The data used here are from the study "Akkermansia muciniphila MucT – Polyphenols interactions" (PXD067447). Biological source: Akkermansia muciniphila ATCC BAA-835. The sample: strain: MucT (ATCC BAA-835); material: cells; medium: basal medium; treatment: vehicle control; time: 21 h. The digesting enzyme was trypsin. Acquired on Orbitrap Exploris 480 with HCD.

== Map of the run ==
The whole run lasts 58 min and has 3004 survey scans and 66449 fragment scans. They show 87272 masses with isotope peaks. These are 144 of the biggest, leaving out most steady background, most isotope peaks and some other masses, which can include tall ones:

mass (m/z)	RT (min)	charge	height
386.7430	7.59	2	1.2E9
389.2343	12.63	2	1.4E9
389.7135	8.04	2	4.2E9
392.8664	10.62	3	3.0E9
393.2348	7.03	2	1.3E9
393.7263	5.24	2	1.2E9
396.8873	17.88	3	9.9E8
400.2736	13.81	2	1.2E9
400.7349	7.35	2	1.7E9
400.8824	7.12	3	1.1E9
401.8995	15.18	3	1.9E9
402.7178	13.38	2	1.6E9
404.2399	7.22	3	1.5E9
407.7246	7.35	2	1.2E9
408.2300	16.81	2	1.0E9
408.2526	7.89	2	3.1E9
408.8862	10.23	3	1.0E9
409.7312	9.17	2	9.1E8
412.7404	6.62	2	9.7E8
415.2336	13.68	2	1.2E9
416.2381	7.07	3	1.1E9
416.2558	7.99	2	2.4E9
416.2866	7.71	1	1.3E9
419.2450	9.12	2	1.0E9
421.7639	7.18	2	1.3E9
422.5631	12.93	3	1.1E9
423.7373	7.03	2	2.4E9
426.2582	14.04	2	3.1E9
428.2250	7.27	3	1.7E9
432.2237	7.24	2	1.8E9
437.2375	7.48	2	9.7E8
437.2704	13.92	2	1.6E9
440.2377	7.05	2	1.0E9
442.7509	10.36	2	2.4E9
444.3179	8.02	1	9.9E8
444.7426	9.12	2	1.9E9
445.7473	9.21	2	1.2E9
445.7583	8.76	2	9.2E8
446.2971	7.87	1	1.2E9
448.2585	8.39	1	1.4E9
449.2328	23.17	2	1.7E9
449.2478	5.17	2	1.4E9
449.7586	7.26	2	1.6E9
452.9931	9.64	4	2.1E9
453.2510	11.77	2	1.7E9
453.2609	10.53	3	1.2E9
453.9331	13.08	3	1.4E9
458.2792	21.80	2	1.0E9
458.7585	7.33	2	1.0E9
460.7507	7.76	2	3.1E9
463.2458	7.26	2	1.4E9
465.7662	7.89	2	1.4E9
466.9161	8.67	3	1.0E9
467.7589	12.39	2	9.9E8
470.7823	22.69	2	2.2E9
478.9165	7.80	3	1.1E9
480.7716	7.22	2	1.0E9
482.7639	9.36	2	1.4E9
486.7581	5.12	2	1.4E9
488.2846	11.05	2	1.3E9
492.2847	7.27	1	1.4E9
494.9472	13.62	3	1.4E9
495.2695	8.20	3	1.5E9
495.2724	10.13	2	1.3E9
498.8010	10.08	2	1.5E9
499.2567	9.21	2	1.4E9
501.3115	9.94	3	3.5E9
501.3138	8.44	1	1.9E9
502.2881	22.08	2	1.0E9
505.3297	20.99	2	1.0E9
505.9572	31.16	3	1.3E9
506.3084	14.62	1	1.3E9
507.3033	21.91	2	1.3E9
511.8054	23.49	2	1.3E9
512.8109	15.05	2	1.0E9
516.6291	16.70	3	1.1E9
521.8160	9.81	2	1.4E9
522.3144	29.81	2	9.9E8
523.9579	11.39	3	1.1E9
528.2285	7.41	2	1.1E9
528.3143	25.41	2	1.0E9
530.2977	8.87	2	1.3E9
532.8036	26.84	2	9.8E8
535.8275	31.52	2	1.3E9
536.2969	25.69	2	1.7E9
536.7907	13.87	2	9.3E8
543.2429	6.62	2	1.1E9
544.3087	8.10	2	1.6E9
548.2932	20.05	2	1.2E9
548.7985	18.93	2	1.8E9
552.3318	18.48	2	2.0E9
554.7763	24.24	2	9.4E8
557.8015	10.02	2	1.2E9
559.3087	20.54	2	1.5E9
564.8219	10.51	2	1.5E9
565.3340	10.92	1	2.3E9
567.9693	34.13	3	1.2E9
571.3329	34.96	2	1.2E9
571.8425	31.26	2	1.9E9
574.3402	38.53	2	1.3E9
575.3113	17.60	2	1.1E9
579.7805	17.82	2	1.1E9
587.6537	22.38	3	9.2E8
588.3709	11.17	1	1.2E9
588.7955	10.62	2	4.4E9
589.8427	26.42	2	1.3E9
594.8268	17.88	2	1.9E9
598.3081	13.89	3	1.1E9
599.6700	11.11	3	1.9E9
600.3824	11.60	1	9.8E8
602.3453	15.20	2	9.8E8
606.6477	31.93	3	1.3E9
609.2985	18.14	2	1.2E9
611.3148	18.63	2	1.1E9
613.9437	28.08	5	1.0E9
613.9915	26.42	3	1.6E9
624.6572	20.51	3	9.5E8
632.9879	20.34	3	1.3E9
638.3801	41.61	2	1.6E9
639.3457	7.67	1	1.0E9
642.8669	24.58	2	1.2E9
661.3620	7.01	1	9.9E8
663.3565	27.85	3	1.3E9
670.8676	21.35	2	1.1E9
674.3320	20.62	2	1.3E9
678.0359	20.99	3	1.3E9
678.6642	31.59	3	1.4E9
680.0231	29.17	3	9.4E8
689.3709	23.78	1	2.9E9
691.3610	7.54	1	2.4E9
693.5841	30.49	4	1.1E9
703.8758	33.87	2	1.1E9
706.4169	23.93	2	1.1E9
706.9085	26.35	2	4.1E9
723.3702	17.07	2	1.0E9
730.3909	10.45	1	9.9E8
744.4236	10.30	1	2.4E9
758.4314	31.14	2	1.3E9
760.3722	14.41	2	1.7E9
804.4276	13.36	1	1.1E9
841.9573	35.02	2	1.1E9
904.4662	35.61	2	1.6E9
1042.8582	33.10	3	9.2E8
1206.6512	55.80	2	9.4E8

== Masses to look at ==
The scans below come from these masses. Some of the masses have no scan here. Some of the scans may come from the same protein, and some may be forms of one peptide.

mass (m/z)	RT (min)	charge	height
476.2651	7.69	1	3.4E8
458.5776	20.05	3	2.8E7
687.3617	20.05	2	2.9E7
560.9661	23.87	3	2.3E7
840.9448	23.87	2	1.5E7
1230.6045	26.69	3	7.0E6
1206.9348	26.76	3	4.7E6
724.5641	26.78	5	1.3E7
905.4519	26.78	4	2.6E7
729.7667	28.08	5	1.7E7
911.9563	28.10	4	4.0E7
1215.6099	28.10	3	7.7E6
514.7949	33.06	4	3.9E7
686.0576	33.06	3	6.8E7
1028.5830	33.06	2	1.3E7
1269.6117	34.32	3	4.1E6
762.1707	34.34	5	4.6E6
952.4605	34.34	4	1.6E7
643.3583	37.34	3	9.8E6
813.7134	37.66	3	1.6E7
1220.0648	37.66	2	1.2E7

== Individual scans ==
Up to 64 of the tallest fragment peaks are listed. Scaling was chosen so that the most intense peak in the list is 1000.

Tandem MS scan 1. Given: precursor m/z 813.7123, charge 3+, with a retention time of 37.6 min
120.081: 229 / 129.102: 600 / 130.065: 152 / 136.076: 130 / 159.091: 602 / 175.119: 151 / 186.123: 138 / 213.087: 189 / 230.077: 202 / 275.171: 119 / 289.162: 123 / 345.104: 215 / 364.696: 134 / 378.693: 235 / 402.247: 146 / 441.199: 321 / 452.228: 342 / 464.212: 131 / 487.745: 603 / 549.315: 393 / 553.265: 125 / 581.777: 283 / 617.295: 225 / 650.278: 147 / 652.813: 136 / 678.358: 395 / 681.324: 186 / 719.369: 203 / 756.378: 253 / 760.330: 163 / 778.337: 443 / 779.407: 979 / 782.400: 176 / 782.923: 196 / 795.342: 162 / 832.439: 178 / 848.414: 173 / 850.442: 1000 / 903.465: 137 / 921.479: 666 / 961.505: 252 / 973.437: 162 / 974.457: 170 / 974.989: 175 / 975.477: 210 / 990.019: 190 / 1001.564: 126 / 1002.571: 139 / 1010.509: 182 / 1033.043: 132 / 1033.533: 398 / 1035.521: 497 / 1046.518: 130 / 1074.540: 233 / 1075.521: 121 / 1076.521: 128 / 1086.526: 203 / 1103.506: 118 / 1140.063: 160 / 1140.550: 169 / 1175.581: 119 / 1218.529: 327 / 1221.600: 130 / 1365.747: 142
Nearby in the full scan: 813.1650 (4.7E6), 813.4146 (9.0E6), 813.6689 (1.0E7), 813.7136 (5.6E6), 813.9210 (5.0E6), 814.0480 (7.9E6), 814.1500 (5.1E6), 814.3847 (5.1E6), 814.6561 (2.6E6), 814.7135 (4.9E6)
Match: DGKYGEQPDLDWNAATEFINR
ID confidence: near certain
Other contenders: none found
Fragment annotation: 850.442 (y7), 779.407 (y6), 921.479 (y8), 159.091 (immonium W), 1035.521 (y9), 778.337 (b7), 678.358 (y5), 549.315 (y4), 1218.529 (b11), 441.199 (int. PDLD), 120.081 (immonium F), 213.087 (int. PD), 832.439 (y7-H2O), 760.330 (b7-H2O), 795.342 (b14(2+)), 175.119 (y1), 650.278 (b6), 402.247 (y3), 186.123 (int. GK), 903.465 (y8-H2O), 464.212 (b4), 136.076 (immonium Y), 1221.600 (y10), 289.162 (y2), 1103.506 (b10)
Probable co-eluting peptide: NDDLQGKVCLVSGSGNVAQYTVEKLNELGAK/4 at m/z 813.17, with 230.077 (b2), 275.171 (y3), 345.104 (b3), 973.437 (b9), 1001.564 (y9), 1086.526 (b10)

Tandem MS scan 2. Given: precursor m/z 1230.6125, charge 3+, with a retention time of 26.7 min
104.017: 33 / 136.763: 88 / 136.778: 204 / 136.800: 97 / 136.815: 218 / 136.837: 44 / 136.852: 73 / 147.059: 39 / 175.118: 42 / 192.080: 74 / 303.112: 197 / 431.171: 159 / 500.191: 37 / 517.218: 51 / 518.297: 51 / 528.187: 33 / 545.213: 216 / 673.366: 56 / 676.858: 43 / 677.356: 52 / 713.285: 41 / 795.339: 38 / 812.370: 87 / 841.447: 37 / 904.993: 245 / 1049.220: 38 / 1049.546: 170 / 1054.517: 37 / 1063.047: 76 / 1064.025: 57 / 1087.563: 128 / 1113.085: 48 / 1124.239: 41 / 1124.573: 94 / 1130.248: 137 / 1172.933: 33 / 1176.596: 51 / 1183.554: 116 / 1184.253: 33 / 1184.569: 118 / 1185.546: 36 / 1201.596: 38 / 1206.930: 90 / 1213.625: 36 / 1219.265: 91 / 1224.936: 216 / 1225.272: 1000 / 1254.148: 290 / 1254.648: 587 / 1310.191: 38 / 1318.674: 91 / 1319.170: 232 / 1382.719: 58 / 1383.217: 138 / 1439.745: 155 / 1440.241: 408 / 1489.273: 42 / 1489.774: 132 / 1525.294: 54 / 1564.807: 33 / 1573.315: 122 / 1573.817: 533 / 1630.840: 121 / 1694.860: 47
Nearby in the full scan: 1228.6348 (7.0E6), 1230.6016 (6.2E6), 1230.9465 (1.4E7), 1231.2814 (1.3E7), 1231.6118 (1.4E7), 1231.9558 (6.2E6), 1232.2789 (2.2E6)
Match: C[+71.0371]QQNPAVNKEPWVSNDKSQLGGFVYRPGVSSAR
ID confidence: toss-up
Other contenders: none found
Fragment annotation: 1254.648 (y23(2+) 13C), 1440.241 (y26(2+) 13C), 1254.148 (y23(2+)), 904.993 (y17(2+)), 1319.170 (y24(2+) 13C), 545.213 (b4), 1224.936 (prec-NH3(3+)), 303.112 (b2), 431.171 (b3), 1439.745 (y26(2+)), 1383.217 (y25(2+) 13C), 1489.774 (y27(2+) 13C), 1573.315 (y29(2+)), 1183.554 (b10), 1318.674 (y24(2+)), 812.370 (b7), 1063.047 (y20(2+)), 1382.719 (y25(2+)), 673.366 (y7), 677.356 (y13(2+) 13C), 517.218 (a4), 676.858 (y13(2+)), 1489.273 (y27(2+)), 175.118 (y1), 147.059 (a1), 795.339 (b7-NH3), 1054.517 (b9), 1564.807 (y29-NH3(2+)), 528.187 (b4-NH3)

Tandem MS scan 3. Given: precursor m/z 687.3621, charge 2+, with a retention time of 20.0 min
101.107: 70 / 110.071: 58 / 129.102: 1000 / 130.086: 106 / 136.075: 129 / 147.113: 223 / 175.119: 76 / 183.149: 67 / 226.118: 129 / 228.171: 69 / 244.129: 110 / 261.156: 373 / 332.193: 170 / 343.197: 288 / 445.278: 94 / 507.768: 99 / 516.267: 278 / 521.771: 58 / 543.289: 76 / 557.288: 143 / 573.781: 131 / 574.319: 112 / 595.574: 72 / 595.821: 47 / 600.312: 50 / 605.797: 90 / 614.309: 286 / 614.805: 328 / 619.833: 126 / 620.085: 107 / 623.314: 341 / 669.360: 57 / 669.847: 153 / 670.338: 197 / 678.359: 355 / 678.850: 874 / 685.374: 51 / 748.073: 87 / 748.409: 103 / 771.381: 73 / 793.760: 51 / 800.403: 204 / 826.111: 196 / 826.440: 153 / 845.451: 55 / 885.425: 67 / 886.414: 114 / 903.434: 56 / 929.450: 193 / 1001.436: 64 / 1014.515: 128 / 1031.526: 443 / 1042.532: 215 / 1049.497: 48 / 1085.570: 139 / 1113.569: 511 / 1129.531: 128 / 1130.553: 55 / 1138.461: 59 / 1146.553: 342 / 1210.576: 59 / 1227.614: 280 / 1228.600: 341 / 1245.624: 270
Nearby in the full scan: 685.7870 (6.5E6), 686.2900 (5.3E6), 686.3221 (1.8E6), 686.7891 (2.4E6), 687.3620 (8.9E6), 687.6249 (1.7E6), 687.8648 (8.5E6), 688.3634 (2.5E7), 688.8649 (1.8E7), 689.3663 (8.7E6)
Match: KVDWRDELANK
ID confidence: near certain
Other contenders: none found
Fragment annotation: 129.102 (y1-H2O), 678.850 (prec-NH3(2+)), 1113.569 (b9), 1031.526 (y8), 261.156 (y2), 678.359 (prec-H2O(2+)), 1146.553 (y9), 623.314 (y10(2+)), 1228.600 (y10-NH3), 614.805 (y10-NH3(2+)), 343.197 (b3), 614.309 (b10(2+)), 1227.614 (b10), 516.267 (y8(2+)), 1245.624 (y10), 147.113 (y1), 1042.532 (b8), 800.403 (b6), 929.450 (b7), 332.193 (y3), 557.288 (b9(2+)), 1085.570 (a9), 573.781 (y9(2+)), 1129.531 (y9-NH3), 574.319 (y5), 244.129 (y2-NH3), 130.086 (y1-NH3), 445.278 (y4), 605.797 (b10-NH3(2+)), 101.107 (a1), 228.171 (b2), 1210.576 (b10-NH3), 521.771 (b8(2+)), 845.451 (y7), 685.374 (b5)

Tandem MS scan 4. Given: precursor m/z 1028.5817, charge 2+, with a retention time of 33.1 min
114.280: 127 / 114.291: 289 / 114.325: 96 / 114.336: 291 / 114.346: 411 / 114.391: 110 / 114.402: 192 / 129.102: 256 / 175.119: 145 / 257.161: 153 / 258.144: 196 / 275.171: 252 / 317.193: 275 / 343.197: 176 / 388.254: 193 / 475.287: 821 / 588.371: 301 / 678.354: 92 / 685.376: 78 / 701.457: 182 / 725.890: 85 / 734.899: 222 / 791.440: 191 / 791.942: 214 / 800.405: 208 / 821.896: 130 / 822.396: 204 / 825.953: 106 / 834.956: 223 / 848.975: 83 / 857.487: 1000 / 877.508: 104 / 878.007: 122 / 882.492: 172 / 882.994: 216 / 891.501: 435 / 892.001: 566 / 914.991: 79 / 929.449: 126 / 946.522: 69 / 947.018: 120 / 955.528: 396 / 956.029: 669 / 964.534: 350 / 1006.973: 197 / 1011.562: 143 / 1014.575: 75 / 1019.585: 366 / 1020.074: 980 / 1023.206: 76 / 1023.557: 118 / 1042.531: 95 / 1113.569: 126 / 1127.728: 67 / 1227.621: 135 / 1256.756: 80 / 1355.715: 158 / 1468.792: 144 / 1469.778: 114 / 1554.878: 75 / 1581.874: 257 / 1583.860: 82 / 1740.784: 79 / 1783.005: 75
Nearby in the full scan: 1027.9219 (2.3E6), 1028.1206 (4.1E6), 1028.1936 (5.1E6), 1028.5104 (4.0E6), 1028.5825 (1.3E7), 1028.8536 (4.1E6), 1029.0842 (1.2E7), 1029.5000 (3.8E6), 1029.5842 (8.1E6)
Relative to scan 3, the neutral mass is about 682.44 Da heavier. Shared peaks include that scan's b3, b5, b6, b7, b8, b9 and b10. Moved by the same mass, divided by the ion's charge: that scan's b10(2+) to 955.528 (b16(2+) here), y5 to 1256.756 (y11 here), y8(2+) to 857.487 (y14(2+) here), y9(2+) to 914.991 (y15(2+) here), y10(2+) to 964.534 (y16(2+) here).
Match: KVDWRDELANKLISIQK
ID confidence: near certain
Other contenders: none found
Fragment annotation: 857.487 (y14(2+)), 1020.074 (prec-NH3(2+)), 475.287 (y4), 956.029 (y16-NH3(2+)), 892.001 (b15(2+) 13C), 891.501 (b15(2+)), 955.528 (b16(2+)), 1019.585 (prec-H2O(2+)), 964.534 (y16(2+)), 588.371 (y5), 1581.874 (b13), 129.102 (y1-H2O), 275.171 (y2), 834.956 (b14(2+)), 734.899 (b12(2+)), 882.994 (b15-NH3(2+)), 791.942 (b13(2+) 13C), 800.405 (b6), 258.144 (y2-NH3), 388.254 (y3), 791.440 (b13(2+)), 701.457 (y6), 343.197 (b3), 882.492 (b15-H2O(2+)), 1355.715 (b11), 257.161 (y2-H2O), 1468.792 (b12), 1227.621 (b10), 1113.569 (b9), 929.449 (b7), 947.018 (b16-NH3(2+)), 825.953 (b14-H2O(2+)), 1042.531 (b8), 678.354 (b11(2+)), 725.890 (b12-H2O(2+)), 848.975 (y14-NH3(2+)), 1256.756 (y11), 914.991 (y15(2+)), 685.376 (b5), 946.522 (b16-H2O(2+))

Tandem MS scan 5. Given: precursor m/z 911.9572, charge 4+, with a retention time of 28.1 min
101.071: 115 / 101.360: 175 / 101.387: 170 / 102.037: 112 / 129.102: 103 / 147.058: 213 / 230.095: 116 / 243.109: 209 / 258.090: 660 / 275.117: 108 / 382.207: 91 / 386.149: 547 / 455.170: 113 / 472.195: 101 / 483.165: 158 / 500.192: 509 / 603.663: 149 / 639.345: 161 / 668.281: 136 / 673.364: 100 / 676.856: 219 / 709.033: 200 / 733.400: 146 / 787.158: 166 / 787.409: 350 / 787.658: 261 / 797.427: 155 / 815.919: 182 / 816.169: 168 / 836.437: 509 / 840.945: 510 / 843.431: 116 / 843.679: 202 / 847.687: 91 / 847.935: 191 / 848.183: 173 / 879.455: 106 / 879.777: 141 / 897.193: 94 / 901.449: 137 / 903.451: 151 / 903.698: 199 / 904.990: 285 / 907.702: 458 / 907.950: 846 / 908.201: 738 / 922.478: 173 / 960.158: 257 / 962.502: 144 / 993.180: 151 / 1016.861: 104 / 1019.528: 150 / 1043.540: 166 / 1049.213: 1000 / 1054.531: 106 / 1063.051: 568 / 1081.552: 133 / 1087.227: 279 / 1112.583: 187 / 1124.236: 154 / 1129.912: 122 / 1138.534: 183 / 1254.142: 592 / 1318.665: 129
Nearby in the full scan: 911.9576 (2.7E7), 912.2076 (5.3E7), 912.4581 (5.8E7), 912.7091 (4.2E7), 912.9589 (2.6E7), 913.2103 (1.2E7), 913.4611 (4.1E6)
Match: [+26.0157]-CQQNPAVNKEPWVSNDKSQLGGFVYRPGVSSAR
ID confidence: very likely
Other contenders: none found
Fragment annotation: 1049.213 (y29(3+)), 907.950 (prec-NH3(4+) 13C), 908.201 (prec-NH3(4+) 13C2), 258.090 (b2), 1254.142 (y23(2+)), 1063.051 (y20(2+)), 386.149 (b3), 840.945 (y16(2+)), 836.437 (y23(3+)), 500.192 (b4), 907.702 (prec-NH3(4+)), 904.990 (y17(2+)), 1087.227 (y30(3+)), 960.158 (y26(3+)), 676.856 (y13(2+)), 243.109 (int. QN), 709.033 (y20(3+)), 847.935 (y31(4+) 13C), 1112.583 (y21(2+)), 1138.534 (b10), 848.183 (y31(4+) 13C2), 639.345 (y12-H2O(2+)), 483.165 (b4-NH3), 797.427 (y15(2+)), 993.180 (y27(3+)), 1019.528 (y19(2+)), 603.663 (y17(3+)), 733.400 (y14(2+)), 962.502 (y18(2+)), 668.281 (b6), 1318.665 (y24(2+)), 1129.912 (y31(3+)), 230.095 (a2), 101.071 (immonium Q), 102.037 (a1), 879.455 (y24(3+)), 1054.531 (y20-NH3(2+)), 1016.861 (y28(3+)), 472.195 (a4), 673.364 (y7), 382.207 (int. NPAV), 847.687 (y31(4+))

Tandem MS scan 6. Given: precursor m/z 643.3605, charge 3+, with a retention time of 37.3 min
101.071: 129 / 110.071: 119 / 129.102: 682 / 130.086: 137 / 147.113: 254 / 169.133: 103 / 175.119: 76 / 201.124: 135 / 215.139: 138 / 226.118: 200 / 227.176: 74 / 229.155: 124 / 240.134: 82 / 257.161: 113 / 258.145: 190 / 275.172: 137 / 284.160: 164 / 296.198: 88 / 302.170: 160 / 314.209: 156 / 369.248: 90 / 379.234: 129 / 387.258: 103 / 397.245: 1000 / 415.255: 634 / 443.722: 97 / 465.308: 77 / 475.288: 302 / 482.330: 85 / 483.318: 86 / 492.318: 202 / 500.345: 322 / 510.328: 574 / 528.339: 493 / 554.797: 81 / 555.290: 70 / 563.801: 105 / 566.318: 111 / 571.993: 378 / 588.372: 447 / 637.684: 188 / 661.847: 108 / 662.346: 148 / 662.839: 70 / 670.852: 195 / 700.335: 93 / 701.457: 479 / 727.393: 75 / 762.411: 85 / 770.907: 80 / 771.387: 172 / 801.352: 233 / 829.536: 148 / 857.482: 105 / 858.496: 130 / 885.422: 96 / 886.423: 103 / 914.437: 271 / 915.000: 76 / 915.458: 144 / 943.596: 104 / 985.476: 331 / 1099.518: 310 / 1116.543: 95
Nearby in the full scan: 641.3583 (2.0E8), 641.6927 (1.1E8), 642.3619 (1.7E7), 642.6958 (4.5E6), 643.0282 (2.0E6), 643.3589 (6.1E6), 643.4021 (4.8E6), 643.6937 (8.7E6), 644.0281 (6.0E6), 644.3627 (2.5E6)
Against scan 4, the neutral mass is about 128.09 Da lighter. Recurring here: that scan's y2, y4, y5, y6, y14(2+) and y15(2+). Moved by the same mass, divided by the ion's charge: scan 4's b7 to 801.352 (b6 here), b8 to 914.437 (b7 here), b9 to 985.476 (b8 here), b10 to 1099.518 (b9 here), b12(2+) to 670.852 (b11(2+) here).
Match: VDWRDELANKLISIQK
ID confidence: near certain
Other contenders: none found
Fragment annotation: 129.102 (y1-H2O), 701.457 (y6), 588.372 (y5), 571.993 (y14(3+)), 985.476 (b8), 1099.518 (b9), 475.288 (y4), 914.437 (b7), 147.113 (y1), 801.352 (b6), 670.852 (b11(2+)), 258.145 (y2-NH3), 637.684 (prec-NH3(3+)), 314.209 (int. LIS), 662.346 (b11-NH3(2+)), 275.172 (y2), 130.086 (y1-NH3), 101.071 (immonium Q), 257.161 (y2-H2O), 661.847 (b11-H2O(2+)), 857.482 (y14(2+)), 943.596 (y8), 296.198 (int. LIS-H2O), 770.907 (b13(2+)), 915.000 (y15(2+)), 727.393 (b12(2+))

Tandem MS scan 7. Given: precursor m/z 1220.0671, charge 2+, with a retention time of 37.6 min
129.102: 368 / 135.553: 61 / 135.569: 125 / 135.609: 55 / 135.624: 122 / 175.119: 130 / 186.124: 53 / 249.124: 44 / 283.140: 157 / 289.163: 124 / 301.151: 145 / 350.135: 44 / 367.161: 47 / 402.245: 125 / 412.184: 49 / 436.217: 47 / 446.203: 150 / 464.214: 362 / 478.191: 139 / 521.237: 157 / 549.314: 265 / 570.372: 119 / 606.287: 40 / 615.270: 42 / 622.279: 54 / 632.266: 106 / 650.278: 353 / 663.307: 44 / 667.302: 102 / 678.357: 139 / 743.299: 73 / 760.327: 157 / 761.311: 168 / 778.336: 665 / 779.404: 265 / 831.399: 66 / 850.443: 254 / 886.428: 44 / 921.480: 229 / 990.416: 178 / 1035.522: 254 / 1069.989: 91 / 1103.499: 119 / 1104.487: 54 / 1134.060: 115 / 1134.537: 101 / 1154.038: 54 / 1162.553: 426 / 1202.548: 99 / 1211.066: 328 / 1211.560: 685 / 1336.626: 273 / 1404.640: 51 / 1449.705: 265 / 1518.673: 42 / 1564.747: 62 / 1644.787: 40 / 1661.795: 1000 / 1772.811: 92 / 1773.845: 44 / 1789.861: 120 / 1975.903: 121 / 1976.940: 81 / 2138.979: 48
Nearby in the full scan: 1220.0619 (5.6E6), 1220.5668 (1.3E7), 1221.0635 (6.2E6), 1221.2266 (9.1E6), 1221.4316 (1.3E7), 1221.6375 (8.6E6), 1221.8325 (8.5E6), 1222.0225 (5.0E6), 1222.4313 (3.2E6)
The same neutral mass as scan 1, in a different charge state and at about the same time. Recurring here: scan 1's y2, y3, y4, y5, y6, y7, y8 and y9.
Match: DGKYGEQPDLDWNAATEFINR
ID confidence: near certain
Other contenders: none found
Fragment annotation: 1661.795 (y14), 1211.560 (prec-NH3(2+)), 778.336 (b7), 1162.553 (y20(2+)), 464.214 (b4), 650.278 (b6), 1211.066 (prec-H2O(2+)), 1336.626 (y11), 779.404 (y6), 549.314 (y4), 1449.705 (y12), 850.443 (y7), 1035.522 (y9), 921.480 (y8), 990.416 (b9), 761.311 (b7-NH3), 760.327 (b7-H2O), 521.237 (b5), 283.140 (b3-H2O), 446.203 (b4-H2O), 301.151 (b3), 478.191 (int. YGEQ), 678.357 (y5), 175.119 (y1), 402.245 (y3), 289.163 (y2), 1975.903 (y17), 1789.861 (y15), 1103.499 (b10), 632.266 (b6-H2O), 1772.811 (y15-NH3), 1069.989 (y18(2+)), 831.399 (y14(2+)), 1564.747 (y13), 622.279 (a6), 1154.038 (y20-NH3(2+)), 186.124 (int. GK), 412.184 (int. GEQP), 2138.979 (y18), 436.217 (a4), 350.135 (int. YGE), 886.428 (y15-H2O(2+))

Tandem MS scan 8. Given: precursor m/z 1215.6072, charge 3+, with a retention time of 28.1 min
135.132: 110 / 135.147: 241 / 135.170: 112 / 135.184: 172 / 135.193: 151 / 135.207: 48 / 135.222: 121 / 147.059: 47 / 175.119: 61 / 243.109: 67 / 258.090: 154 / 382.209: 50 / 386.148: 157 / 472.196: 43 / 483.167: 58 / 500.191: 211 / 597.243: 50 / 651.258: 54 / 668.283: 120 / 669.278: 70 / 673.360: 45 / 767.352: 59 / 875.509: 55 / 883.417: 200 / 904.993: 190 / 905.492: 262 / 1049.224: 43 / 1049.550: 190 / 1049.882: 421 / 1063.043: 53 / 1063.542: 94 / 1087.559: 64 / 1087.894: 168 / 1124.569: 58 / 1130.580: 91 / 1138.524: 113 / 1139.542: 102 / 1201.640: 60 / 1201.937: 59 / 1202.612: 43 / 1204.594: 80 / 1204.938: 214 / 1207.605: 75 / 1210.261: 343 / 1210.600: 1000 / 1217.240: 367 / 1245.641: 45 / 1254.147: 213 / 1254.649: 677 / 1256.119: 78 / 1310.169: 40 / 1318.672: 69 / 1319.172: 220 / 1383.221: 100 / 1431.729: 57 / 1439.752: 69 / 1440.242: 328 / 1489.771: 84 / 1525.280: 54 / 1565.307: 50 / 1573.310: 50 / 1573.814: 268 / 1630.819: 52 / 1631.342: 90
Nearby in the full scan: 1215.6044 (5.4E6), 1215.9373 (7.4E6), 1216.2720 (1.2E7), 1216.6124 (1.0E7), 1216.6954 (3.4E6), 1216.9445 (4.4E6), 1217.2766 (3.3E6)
Match: [+26.0157]-CQQNPAVNKEPWVSNDKSQLGGFVYRPGVSSAR
ID confidence: toss-up
Other contenders: none found
Fragment annotation: 905.492 (y17(2+) 13C), 1254.147 (y23(2+)), 500.191 (b4), 904.993 (y17(2+)), 386.148 (b3), 258.090 (b2), 668.283 (b6), 1138.524 (b10), 1063.542 (y20(2+) 13C), 1318.672 (y24(2+)), 175.119 (y1), 767.352 (b7), 483.167 (b4-NH3), 651.258 (b6-NH3), 1063.043 (y20(2+)), 1573.310 (y29(2+)), 597.243 (b5), 1245.641 (y23-NH3(2+)), 673.360 (y7), 472.196 (a4)

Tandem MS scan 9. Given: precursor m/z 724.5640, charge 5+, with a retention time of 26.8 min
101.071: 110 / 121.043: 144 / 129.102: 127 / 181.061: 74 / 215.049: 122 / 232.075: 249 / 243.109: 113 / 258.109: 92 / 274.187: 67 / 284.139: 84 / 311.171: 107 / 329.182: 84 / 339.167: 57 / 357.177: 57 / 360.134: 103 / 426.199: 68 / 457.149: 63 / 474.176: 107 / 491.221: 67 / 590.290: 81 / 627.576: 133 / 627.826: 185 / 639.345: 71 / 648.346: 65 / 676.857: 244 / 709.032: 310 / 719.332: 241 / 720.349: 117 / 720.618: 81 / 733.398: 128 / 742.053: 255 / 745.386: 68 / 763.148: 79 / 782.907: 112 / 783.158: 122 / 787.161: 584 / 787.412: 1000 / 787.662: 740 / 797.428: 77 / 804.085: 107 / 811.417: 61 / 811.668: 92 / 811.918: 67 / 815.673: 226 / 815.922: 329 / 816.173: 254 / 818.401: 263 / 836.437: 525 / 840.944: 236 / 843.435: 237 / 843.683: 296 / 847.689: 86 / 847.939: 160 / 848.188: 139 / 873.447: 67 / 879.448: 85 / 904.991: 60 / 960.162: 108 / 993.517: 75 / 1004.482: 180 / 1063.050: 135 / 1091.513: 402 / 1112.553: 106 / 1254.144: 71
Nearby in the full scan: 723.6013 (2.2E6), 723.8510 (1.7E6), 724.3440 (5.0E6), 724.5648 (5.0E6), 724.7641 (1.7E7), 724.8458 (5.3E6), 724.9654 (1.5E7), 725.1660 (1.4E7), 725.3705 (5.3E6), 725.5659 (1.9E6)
Relative to scan 5, this peptide measures about 26.02 Da lighter. Recurring here: that scan's y16(2+), y17(2+), y20(2+), y20(3+), y23(2+), y23(3+), y24(3+) and y26(3+). Shifted by that mass: scan 5's b2 to 232.075, b3 to 360.134, b4 to 474.176.
Match: CQQNPAVNKEPWVSNDKSQLGGFVYRPGVSSAR
ID confidence: very likely
Other contenders: none found
Fragment annotation: 836.437 (y23(3+)), 709.032 (y20(3+)), 742.053 (y21(3+)), 232.075 (b2), 676.857 (y13(2+)), 840.944 (y16(2+)), 1063.050 (y20(2+)), 733.398 (y14(2+)), 215.049 (b2-NH3), 101.071 (immonium Q), 960.162 (y26(3+)), 311.171 (int. SQL-H2O), 804.085 (y22(3+)), 474.176 (b4), 360.134 (b3), 879.448 (y24(3+)), 329.182 (int. SQL), 797.428 (y15(2+)), 639.345 (y12-H2O(2+)), 1254.144 (y23(2+)), 648.346 (y12(2+)), 457.149 (b4-NH3), 904.991 (y17(2+))

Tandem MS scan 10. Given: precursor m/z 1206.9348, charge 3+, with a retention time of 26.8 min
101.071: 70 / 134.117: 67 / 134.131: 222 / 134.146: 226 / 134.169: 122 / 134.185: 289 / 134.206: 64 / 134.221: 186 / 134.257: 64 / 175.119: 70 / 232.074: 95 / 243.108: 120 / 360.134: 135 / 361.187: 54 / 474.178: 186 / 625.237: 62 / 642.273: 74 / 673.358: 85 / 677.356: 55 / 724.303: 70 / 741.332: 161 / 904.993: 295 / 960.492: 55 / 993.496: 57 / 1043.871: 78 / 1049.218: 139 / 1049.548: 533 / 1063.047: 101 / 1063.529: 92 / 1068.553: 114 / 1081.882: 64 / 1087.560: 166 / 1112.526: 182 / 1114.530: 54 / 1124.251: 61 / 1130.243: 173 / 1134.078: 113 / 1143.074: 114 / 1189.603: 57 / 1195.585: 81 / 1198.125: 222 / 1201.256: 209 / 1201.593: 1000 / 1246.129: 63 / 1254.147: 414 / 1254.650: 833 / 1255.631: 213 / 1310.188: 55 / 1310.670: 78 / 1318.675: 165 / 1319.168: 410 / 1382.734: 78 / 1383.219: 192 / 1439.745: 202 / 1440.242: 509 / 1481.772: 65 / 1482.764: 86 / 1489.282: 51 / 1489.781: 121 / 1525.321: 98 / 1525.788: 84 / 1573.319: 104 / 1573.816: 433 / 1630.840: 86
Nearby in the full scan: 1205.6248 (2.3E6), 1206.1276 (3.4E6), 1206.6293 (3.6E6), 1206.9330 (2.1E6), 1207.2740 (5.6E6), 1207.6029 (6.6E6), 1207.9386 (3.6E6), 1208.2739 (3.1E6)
Same neutral mass as scan 9, at another charge and at about the same time. The peaks in common include that scan's b2, b3, b4, y17(2+), y20(2+) and y23(2+).
Match: CQQNPAVNKEPWVSNDKSQLGGFVYRPGVSSAR
ID confidence: very likely
Other contenders: none found
Fragment annotation: 1254.650 (y23(2+) 13C), 1440.242 (y26(2+) 13C), 1254.147 (y23(2+)), 1319.168 (y24(2+) 13C), 904.993 (y17(2+)), 1201.256 (prec-NH3(3+)), 1439.745 (y26(2+)), 474.178 (b4), 1112.526 (b10), 1318.675 (y24(2+)), 741.332 (b7), 360.134 (b3), 1489.781 (y27(2+) 13C), 1573.319 (y29(2+)), 1063.047 (y20(2+)), 232.074 (b2), 673.358 (y7), 1382.734 (y25(2+)), 642.273 (b6), 101.071 (immonium Q), 724.303 (b7-NH3), 175.119 (y1), 625.237 (b6-NH3), 361.187 (int. GGFV), 1489.282 (y27(2+))

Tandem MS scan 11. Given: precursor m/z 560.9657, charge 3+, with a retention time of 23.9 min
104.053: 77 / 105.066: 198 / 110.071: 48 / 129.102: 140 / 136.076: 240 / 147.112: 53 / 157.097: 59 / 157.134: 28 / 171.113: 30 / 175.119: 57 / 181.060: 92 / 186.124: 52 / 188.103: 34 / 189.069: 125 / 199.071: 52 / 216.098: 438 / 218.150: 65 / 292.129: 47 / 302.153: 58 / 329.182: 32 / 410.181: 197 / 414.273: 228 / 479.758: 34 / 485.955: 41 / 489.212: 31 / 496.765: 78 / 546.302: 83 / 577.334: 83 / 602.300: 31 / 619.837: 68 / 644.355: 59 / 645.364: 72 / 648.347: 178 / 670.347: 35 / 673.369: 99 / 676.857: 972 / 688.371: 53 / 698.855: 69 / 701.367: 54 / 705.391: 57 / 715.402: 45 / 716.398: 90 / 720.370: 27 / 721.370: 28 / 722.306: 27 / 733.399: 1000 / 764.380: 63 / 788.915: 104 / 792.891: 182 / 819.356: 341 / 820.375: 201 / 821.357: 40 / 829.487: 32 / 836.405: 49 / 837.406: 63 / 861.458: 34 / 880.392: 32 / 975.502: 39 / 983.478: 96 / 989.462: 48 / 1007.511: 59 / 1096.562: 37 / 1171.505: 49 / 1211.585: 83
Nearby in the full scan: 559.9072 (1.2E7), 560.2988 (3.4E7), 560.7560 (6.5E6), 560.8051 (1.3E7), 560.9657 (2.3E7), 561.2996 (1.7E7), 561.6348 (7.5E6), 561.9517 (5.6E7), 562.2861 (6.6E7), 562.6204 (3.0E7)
Relative to scan 9, the neutral mass is about 1937.91 Da lighter. The peaks in common include scan 9's y12(2+), y13(2+) and y14(2+).
Match: SQLGGFVYRPGVSSAR
ID confidence: near certain
Other contenders: none found
Fragment annotation: 733.399 (y14(2+)), 676.857 (y13(2+)), 216.098 (b2), 136.076 (immonium Y), 648.347 (y12(2+)), 788.915 (y15-NH3(2+)), 673.369 (y7), 546.302 (y10(2+)), 496.765 (y9(2+)), 619.837 (y11(2+)), 175.119 (y1), 199.071 (b2-NH3), 975.502 (y9-NH3), 188.103 (a2), 329.182 (b3), 171.113 (int. LG)
Probable co-eluting peptide: VGMGKDLYDQYPVAK/3 at m/z 561.95, with 147.112 (y1), 157.097 (b2), 218.150 (y2), 414.273 (y4), 577.334 (y5), 701.367 (b7), 705.391 (y6), 983.478 (y8), 1096.562 (y9)

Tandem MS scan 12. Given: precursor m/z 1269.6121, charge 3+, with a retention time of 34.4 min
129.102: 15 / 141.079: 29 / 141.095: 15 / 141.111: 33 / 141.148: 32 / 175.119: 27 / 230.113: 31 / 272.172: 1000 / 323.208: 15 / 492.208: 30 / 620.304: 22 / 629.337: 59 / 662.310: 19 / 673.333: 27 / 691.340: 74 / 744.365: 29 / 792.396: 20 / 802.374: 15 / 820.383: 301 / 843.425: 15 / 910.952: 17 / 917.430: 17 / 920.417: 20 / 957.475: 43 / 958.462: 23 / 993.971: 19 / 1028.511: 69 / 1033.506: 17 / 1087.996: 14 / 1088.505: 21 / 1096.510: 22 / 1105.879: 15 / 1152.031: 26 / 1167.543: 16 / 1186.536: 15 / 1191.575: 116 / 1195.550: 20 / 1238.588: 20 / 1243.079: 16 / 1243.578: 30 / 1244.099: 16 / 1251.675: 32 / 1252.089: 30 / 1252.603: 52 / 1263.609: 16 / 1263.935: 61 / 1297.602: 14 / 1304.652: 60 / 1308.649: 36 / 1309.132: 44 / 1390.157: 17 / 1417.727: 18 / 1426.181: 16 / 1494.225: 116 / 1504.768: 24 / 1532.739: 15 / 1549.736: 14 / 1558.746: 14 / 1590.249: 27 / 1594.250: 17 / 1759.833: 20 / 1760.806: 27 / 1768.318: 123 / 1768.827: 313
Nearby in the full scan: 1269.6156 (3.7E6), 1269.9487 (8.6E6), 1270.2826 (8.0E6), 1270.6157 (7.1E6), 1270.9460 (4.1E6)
Match: SAAFDKAEPPKAYGSMTYAGMQSLIYANVDKNDPR
ID confidence: near certain
Other contenders: none found
Fragment annotation: 272.172 (y2), 1768.827 (b33(2+) 13C), 820.383 (b8), 1768.318 (b33(2+)), 1191.575 (y10), 1494.225 (y27(2+)), 691.340 (b7), 1028.511 (y9), 1263.935 (prec-NH3(3+)), 1304.652 (y11), 629.337 (y5), 957.475 (y8), 230.113 (b3), 492.208 (b5), 1252.089 (b24(2+)), 1243.578 (b24-NH3(2+)), 744.365 (y6), 673.333 (b7-H2O), 175.119 (y1), 1152.031 (b22(2+)), 1504.768 (y13), 620.304 (b6), 1088.505 (b21(2+) 13C), 1195.550 (b23(2+)), 1759.833 (b33-NH3(2+)), 993.971 (b19(2+)), 1417.727 (y12), 910.952 (y16(2+)), 917.430 (b9), 1390.157 (b26(2+)), 1594.250 (y29(2+)), 1243.079 (b24-H2O(2+)), 1263.609 (prec-H2O(3+)), 802.374 (b8-H2O), 843.425 (y7), 323.208 (int. PPK), 1186.536 (b23-H2O(2+)), 1558.746 (y28(2+)), 1549.736 (y28-H2O(2+)), 1087.996 (b21(2+)), 1297.602 (y23(2+))

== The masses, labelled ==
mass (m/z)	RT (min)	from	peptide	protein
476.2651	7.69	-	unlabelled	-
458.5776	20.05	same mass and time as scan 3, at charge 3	KVDWRDELANK	Cycloartenol synthase-like protein (B2UNZ3)
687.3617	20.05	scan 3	KVDWRDELANK	Cycloartenol synthase-like protein (B2UNZ3)
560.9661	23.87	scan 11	SQLGGFVYRPGVSSAR	Cycloartenol synthase-like protein (B2UNZ3)
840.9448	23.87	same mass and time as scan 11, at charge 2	SQLGGFVYRPGVSSAR	Cycloartenol synthase-like protein (B2UNZ3)
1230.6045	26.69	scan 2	C[+71.0371]QQNPAVNKEPWVSNDKSQLGGFVYRPGVSSAR (only a guess)	Cycloartenol synthase-like protein (B2UNZ3), if the peptide is right
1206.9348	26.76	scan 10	CQQNPAVNKEPWVSNDKSQLGGFVYRPGVSSAR	Cycloartenol synthase-like protein (B2UNZ3)
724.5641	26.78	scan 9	CQQNPAVNKEPWVSNDKSQLGGFVYRPGVSSAR	Cycloartenol synthase-like protein (B2UNZ3)
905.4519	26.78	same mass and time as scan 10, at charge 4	CQQNPAVNKEPWVSNDKSQLGGFVYRPGVSSAR	Cycloartenol synthase-like protein (B2UNZ3)
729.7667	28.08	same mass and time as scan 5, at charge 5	[+26.0157]-CQQNPAVNKEPWVSNDKSQLGGFVYRPGVSSAR	Cycloartenol synthase-like protein (B2UNZ3)
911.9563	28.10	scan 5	[+26.0157]-CQQNPAVNKEPWVSNDKSQLGGFVYRPGVSSAR	Cycloartenol synthase-like protein (B2UNZ3)
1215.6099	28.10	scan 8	[+26.0157]-CQQNPAVNKEPWVSNDKSQLGGFVYRPGVSSAR (only a guess)	Cycloartenol synthase-like protein (B2UNZ3), if the peptide is right
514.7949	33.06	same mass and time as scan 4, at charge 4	KVDWRDELANKLISIQK	Cycloartenol synthase-like protein (B2UNZ3)
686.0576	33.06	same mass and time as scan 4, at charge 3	KVDWRDELANKLISIQK	Cycloartenol synthase-like protein (B2UNZ3)
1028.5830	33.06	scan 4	KVDWRDELANKLISIQK	Cycloartenol synthase-like protein (B2UNZ3)
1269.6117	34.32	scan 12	SAAFDKAEPPKAYGSMTYAGMQSLIYANVDKNDPR	Cycloartenol synthase-like protein (B2UNZ3)
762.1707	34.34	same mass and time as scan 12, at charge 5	SAAFDKAEPPKAYGSMTYAGMQSLIYANVDKNDPR	Cycloartenol synthase-like protein (B2UNZ3)
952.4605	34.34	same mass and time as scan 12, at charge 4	SAAFDKAEPPKAYGSMTYAGMQSLIYANVDKNDPR	Cycloartenol synthase-like protein (B2UNZ3)
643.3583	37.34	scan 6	VDWRDELANKLISIQK	Cycloartenol synthase-like protein (B2UNZ3)
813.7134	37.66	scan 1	DGKYGEQPDLDWNAATEFINR	Cycloartenol synthase-like protein (B2UNZ3)
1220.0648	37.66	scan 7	DGKYGEQPDLDWNAATEFINR	Cycloartenol synthase-like protein (B2UNZ3)

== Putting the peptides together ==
- Scans 1, 3, 4, 5, 6, 7, 9, 10, 11 and 12: 7 peptides of Cycloartenol synthase-like protein (Amuc_0525, B2UNZ3). These scans cover residues 197-250, 254-288 and 339-355 of its 392 residues. Scans 2 and 8 may belong here too.